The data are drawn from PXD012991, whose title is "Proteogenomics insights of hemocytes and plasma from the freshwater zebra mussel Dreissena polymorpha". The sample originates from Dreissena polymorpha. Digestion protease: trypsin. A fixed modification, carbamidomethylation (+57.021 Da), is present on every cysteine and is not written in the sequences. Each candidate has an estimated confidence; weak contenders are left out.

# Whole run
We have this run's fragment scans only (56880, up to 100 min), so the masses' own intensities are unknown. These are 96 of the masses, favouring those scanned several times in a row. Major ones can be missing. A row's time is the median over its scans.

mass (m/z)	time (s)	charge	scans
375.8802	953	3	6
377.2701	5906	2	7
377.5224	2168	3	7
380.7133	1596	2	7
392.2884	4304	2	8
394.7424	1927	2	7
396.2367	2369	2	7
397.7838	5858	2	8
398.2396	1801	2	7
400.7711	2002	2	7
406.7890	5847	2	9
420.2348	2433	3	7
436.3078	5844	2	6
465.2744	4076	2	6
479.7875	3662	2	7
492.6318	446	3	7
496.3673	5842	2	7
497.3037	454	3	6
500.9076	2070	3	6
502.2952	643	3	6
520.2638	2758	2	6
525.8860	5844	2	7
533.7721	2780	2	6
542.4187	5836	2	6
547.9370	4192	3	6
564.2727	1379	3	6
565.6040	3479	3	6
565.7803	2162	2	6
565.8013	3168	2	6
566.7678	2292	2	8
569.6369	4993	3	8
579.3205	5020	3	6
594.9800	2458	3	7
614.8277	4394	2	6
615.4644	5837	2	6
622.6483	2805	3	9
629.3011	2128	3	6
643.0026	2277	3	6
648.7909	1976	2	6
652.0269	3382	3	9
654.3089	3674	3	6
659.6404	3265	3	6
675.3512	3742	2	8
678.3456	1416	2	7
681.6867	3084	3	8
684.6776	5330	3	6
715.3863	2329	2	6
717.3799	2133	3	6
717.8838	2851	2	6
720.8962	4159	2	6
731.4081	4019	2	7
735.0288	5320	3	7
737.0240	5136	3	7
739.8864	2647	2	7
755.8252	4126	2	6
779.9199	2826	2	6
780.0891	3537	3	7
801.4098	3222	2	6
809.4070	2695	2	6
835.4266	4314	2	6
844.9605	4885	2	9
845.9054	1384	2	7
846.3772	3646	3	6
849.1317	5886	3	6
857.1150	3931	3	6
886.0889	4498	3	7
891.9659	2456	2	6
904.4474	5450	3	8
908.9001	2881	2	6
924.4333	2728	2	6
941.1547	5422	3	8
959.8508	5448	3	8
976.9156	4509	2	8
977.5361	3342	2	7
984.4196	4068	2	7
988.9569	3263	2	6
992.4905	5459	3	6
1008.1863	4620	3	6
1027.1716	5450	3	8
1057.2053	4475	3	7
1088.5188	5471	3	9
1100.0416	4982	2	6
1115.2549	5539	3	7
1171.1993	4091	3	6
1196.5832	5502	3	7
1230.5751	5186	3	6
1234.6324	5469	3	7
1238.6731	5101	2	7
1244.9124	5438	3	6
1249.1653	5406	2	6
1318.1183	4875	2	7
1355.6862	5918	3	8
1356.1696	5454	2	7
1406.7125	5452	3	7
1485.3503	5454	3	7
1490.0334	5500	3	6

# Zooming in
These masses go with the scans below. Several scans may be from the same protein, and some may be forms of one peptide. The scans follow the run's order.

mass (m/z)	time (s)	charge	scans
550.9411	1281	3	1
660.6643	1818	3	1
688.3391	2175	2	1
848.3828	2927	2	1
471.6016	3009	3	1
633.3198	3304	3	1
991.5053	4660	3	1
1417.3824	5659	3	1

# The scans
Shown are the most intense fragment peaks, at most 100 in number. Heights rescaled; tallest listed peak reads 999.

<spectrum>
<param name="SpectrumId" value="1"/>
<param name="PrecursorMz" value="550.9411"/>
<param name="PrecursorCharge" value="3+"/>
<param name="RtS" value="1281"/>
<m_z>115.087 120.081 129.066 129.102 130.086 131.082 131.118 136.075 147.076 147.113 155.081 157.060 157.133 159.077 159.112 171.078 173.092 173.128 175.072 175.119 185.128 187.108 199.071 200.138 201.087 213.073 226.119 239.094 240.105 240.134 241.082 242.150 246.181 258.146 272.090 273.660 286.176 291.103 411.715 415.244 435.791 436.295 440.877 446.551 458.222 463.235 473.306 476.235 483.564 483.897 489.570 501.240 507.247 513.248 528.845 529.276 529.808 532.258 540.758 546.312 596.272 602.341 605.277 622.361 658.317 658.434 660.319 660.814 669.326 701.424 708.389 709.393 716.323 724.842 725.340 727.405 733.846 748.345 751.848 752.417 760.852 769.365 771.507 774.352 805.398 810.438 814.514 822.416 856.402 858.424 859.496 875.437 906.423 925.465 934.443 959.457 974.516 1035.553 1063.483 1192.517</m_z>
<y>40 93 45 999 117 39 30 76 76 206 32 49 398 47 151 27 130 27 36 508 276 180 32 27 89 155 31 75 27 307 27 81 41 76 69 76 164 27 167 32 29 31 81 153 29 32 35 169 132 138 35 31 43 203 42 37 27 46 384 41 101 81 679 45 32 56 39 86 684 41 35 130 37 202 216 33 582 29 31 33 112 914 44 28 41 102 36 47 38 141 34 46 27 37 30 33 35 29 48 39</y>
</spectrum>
Peptide: IAEKEEEFENTRR
How sure: very high, 99%
Peak labels: y1 +R at 175.119, y4 +NTR at 546.312, y4++ at 273.660, y6 +FE at 822.416, y6++ at 411.715, y7++ +E at 476.235, y8++ +E at 540.758, y9++ +E at 605.277, y10++ +K at 669.326, y10+++ at 446.551, y11++ +E at 733.846, y11+++ at 489.570, y12++ +A at 769.365, y12+++ at 513.248, b2 +IA at 185.128, y3-NH3 at 415.244, y6-NH3 at 805.398, y7-NH3 at 934.443, y8-NH3 at 1063.483, y9-NH3 at 1192.517, y9-H2O++ at 596.272, y10-H2O++ at 660.319, y11-H2O++ at 724.842, y11-NH3++ at 725.340, y12-NH3++ at 760.852, a2 at 157.133, a3 at 286.176, int(AE-CO) at 173.092, int(AE) at 201.087, int(EK-H2O) at 240.134, int(EK) at 258.146, int(AEKE) at 458.222, int(ENTR) at 501.240, immonium F at 120.081

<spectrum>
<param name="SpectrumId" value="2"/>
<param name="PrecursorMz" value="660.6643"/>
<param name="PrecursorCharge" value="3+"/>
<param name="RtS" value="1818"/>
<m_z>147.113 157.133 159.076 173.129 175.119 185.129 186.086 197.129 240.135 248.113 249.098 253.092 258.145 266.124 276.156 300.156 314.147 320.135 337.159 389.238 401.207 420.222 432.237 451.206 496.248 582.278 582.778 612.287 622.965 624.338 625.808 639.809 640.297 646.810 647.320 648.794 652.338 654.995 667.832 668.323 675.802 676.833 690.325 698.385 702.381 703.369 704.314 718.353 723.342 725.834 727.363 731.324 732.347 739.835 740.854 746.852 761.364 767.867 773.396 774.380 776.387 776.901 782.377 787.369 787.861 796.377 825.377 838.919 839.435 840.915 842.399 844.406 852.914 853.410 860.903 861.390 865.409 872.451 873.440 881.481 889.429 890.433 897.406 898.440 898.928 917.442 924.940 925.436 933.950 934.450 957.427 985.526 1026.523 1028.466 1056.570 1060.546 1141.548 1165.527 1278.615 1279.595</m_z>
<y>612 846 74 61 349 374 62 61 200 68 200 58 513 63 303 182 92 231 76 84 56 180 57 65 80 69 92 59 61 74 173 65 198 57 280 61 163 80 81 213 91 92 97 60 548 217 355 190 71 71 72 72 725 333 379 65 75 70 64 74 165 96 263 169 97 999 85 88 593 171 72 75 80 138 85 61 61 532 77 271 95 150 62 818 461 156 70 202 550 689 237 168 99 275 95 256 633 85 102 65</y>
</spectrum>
Peptide: LADELRAEQDHGQQIEK
How sure: very high, 99%
Peak labels: y1 +K at 147.113, y2 +E at 276.156, y3 +I at 389.238, y6 +GQQ at 702.381, y7 +H at 839.435, y7++ at 420.222, y13++ at 776.387, y14++ +E at 840.915, y15++ +D at 898.440, y16++ +A at 933.950, b2 +LA at 185.129, b3 +D at 300.156, b6 +ELR at 698.385, b9 +AEQ at 1026.523, b10 +D at 1141.548, b11 +H at 1278.615, b11++ at 639.809, b12++ +G at 668.323, b13++ +Q at 732.347, b14++ +Q at 796.377, b15++ +I at 852.914, b16++ +E at 917.442, y2-H2O at 258.145, y15-H2O++ at 889.429, y16-H2O++ at 924.940, y16-NH3++ at 925.436, b13-H2O++ at 723.342, b14-H2O++ at 787.369, b14-NH3++ at 787.861, b15-NH3++ at 844.406, a2 at 157.133, parent-NH3+++ at 654.995, int(GQ) at 186.086, int(DH) at 253.092, int(GQQ) at 314.147, int(HGQQ) at 451.206, b15++ isotope at 853.410, y16++ isotope at 934.450

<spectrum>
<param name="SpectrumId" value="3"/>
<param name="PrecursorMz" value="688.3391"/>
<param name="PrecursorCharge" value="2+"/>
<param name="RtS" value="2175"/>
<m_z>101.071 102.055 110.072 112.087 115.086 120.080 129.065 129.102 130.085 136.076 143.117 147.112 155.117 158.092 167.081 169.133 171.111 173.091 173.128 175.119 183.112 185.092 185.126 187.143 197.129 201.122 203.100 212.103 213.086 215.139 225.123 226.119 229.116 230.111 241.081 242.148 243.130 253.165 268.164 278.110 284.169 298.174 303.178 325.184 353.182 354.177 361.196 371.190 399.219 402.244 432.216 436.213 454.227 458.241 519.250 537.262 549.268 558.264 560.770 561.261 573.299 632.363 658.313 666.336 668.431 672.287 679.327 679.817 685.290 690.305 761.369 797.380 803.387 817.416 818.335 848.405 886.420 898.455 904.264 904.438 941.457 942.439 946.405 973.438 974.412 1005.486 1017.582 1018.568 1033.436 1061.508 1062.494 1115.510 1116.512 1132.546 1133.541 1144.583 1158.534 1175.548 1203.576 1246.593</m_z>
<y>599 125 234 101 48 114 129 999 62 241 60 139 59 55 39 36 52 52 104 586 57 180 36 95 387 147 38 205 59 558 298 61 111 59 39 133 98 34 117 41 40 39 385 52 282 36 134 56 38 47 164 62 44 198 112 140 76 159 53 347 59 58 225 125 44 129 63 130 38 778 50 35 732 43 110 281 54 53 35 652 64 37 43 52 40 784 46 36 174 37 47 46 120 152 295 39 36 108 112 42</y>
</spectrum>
Peptide: ELQTTIEEEQR
How sure: very high, 99%
Peak labels: y1 +R at 175.119, y2 +Q at 303.178, y3 +E at 432.216, y4 +E at 561.261, y5 +E at 690.305, y6 +I at 803.387, y7 +T at 904.438, y8 +T at 1005.486, y9 +Q at 1133.541, b2 +EL at 243.130, b3 +Q at 371.190, y1-NH3 at 158.092, y5-H2O at 672.287, y7-H2O at 886.420, y9-NH3 at 1116.512, y9-H2O++ at 558.264, b2-H2O at 225.123, b3-H2O at 353.182, b4-H2O at 454.227, a1 at 102.055, a2 at 215.139, parent-H2O++ at 679.327, parent-NH3++ at 679.817, int(TT-H2O) at 185.092, int(TT) at 203.100, int(QT-H2O) at 212.103, int(QT) at 230.111, int(LQ) at 242.148, immonium Q at 101.071, immonium R-NH3 at 112.087

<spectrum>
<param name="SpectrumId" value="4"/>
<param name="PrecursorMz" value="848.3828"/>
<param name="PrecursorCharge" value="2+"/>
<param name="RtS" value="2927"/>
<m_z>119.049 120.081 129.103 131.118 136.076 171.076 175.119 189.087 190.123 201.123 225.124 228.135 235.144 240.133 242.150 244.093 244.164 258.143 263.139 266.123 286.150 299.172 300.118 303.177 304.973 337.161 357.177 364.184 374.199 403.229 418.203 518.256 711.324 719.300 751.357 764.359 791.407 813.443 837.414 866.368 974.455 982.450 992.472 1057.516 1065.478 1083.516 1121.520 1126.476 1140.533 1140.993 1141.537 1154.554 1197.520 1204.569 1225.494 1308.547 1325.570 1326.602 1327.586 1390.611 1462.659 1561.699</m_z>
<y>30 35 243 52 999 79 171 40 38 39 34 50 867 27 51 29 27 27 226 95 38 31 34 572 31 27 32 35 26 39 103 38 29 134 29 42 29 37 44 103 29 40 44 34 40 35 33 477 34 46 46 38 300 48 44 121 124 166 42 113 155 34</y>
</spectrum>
Peptide: LQGEM[Oxidation]EDLM[Oxidation]VDVER
How sure: high, 90%
Peak labels: y1 +R at 175.119, y3 +VE at 403.229, y4 +D at 518.256, y6 +M[Oxidation]V at 764.359, y8 +DL at 992.472, y9 +E at 1121.520, b2 +LQ at 242.150, b3 +G at 299.172, y2-H2O at 286.150, y7-CH4SO at 813.443, y8-H2O at 974.455, y9-CH4SO at 1057.516, y12-CH4SO at 1390.611, y12-NH3++ at 719.300, b2-NH3 at 225.124

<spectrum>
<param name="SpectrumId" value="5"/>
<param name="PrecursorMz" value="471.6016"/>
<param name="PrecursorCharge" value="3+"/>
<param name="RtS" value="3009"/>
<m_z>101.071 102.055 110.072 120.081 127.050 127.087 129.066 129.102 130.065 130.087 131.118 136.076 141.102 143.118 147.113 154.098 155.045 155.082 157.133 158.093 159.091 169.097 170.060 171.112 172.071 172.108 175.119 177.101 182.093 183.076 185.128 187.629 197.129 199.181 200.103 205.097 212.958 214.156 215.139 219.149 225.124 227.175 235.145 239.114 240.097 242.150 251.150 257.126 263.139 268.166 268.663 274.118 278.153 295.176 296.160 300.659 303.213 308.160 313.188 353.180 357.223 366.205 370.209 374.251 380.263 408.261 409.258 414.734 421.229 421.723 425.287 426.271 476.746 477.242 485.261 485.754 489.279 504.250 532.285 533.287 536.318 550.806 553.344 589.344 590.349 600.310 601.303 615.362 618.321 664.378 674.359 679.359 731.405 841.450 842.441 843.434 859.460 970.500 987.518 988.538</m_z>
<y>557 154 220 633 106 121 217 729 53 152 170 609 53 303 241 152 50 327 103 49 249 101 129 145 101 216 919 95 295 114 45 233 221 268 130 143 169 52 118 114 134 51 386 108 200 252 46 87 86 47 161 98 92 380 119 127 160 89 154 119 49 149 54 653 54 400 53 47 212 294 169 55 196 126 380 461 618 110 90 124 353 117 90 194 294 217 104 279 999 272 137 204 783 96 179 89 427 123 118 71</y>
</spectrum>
Peptide: QALLQQLEDAKR
How sure: very high, 99%
Peak labels: y1 +R at 175.119, y2 +K at 303.213, y3 +A at 374.251, y3++ at 187.629, y4 +D at 489.279, y5 +E at 618.321, y6 +L at 731.405, y6++ at 366.205, y7 +Q at 859.460, y8 +Q at 987.518, y9++ +L at 550.806, b2 +QA at 200.103, b3 +L at 313.188, b4 +L at 426.271, y1-NH3 at 158.093, y3-NH3 at 357.223, y5-H2O at 600.310, y5-H2O++ at 300.659, y7-H2O at 841.450, y7-NH3 at 842.441, y7-H2O++ at 421.229, y7-NH3++ at 421.723, y8-NH3 at 970.500, y8-H2O++ at 485.261, y8-NH3++ at 485.754, b2-H2O at 182.093, b2-NH3 at 183.076, b3-H2O at 295.176, b3-NH3 at 296.160, b4-H2O at 408.261, b5-H2O at 536.318, b6-H2O at 664.378, a1 at 101.071, a2 at 172.108, int(AL-CO) at 157.133, int(AL) at 185.128, int(LL-CO) at 199.181, int(LQ-CO) at 214.156, int(LL) at 227.175, int(LQ) at 242.150, int(QQ) at 257.126, int(LQQ) at 370.209, immonium E at 102.055

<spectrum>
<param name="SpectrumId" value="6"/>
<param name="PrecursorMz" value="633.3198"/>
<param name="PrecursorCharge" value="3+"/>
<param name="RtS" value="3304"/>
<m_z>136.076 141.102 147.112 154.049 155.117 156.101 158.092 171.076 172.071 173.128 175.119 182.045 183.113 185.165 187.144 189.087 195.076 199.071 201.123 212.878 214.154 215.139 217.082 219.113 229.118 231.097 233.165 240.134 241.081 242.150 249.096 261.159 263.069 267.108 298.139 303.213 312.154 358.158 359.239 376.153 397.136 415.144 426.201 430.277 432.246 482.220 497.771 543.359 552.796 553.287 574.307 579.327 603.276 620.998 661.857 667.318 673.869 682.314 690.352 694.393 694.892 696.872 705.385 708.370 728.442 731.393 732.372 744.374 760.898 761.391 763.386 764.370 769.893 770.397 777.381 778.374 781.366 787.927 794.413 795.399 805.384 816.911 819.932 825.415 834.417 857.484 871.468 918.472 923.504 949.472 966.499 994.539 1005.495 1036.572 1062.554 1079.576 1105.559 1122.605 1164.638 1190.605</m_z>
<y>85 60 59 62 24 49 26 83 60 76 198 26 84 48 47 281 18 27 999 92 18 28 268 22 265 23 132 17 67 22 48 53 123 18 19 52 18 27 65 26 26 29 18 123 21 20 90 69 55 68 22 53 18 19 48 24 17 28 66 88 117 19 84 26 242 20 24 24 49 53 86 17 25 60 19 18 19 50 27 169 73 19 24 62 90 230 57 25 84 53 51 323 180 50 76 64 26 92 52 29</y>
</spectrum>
Peptide: DLEESSLQHEGQIAALR selected as M+2
How sure: very high, 99%
Peak labels: y1 +R at 175.119, y3 +AL at 359.239, y4 +A at 430.277, y5 +I at 543.359, y7 +GQ at 728.442, y8 +E at 857.484, y9 +H at 994.539, y9++ at 497.771, y10 +Q at 1122.605, y12++ +SL at 661.857, y13++ +S at 705.385, y14++ +E at 769.893, y15++ +E at 834.417, b2 +DL at 229.118, b3 +E at 358.158, y1-NH3 at 158.092, y10-NH3 at 1105.559, y10-H2O++ at 552.796, y10-NH3++ at 553.287, y13-NH3++ at 696.872, y14-H2O++ at 760.898, y14-NH3++ at 761.391, y15-H2O++ at 825.415, a2 at 201.123, int(ES-CO) at 189.087, int(ES-H2O) at 199.071, int(LQ-CO) at 214.154, int(ES) at 217.082, int(LQ) at 242.150, int(HE-H2O) at 249.096, int(HE) at 267.108, y14++ isotope at 770.397

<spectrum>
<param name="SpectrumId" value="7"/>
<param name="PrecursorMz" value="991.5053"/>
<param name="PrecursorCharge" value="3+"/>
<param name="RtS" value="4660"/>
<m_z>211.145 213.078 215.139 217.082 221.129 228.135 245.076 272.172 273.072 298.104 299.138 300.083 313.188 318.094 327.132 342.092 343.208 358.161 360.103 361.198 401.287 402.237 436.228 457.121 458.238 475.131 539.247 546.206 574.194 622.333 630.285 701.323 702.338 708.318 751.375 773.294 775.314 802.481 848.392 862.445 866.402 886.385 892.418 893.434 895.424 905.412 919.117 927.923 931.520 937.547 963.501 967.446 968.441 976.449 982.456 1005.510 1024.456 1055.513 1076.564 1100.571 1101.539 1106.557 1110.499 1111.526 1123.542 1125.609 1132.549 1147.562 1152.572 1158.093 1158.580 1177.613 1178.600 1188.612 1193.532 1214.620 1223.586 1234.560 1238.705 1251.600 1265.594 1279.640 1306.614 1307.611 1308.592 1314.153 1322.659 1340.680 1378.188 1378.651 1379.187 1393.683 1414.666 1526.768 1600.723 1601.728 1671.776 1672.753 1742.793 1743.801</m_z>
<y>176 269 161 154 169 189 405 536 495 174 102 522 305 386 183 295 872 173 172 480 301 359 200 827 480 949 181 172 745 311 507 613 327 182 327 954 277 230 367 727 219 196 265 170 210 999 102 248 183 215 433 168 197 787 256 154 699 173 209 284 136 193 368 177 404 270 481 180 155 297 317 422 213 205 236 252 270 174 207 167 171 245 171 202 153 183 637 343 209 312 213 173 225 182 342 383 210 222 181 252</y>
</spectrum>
Peptide: SLQSEIDNLREQLEEEQESKADLLR
How sure: high, 90%
Peak labels: y3 +LLR at 401.287, y7 at 802.481, y8 +E at 931.520, y10 +EQ at 1188.612, y18++ at 1100.571, y19++ +D at 1158.093, y20++ +I at 1214.620, y22++ +SE at 1322.659, b13 at 1526.768, y22-NH3++ at 1314.153, y23-NH3++ at 1378.188

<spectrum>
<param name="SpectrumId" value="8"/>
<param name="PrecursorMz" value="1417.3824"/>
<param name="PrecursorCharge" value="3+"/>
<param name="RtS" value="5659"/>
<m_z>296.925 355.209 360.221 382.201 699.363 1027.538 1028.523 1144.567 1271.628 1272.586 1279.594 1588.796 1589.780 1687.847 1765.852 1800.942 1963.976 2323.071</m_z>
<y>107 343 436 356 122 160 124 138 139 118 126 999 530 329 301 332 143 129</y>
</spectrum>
Peptide: none found

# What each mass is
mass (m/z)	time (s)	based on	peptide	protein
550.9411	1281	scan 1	IAEKEEEFENTRR	Myosin tail domain-containing protein (A0A9D4MAI0)
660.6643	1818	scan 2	LADELRAEQDHGQQIEK	Myosin tail domain-containing protein (A0A9D4MAI0)
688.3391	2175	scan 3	ELQTTIEEEQR	Myosin tail domain-containing protein (A0A9D4MAI0)
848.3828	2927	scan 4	LQGEM[Oxidation]EDLM[Oxidation]VDVER	Myosin tail domain-containing protein (A0A9D4MAI0)
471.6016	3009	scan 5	QALLQQLEDAKR	Myosin tail domain-containing protein (A0A9D4MAI0)
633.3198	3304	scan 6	DLEESSLQHEGQIAALR selected as M+2	Myosin tail domain-containing protein (A0A9D4MAI0)
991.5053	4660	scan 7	SLQSEIDNLREQLEEEQESKADLLR	Myosin tail domain-containing protein (A0A9D4MAI0)
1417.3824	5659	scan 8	unlabelled	-

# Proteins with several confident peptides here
- Scans 1, 2, 3, 4, 5, 6 and 7: 7 peptides of Myosin tail domain-containing protein (DPMN_036197, A0A9D4MAI0). These scans cover residues 381-397, 510-521, 539-563, 625-638, 780-792, 856-866 and 969-985 of its 1180 residues.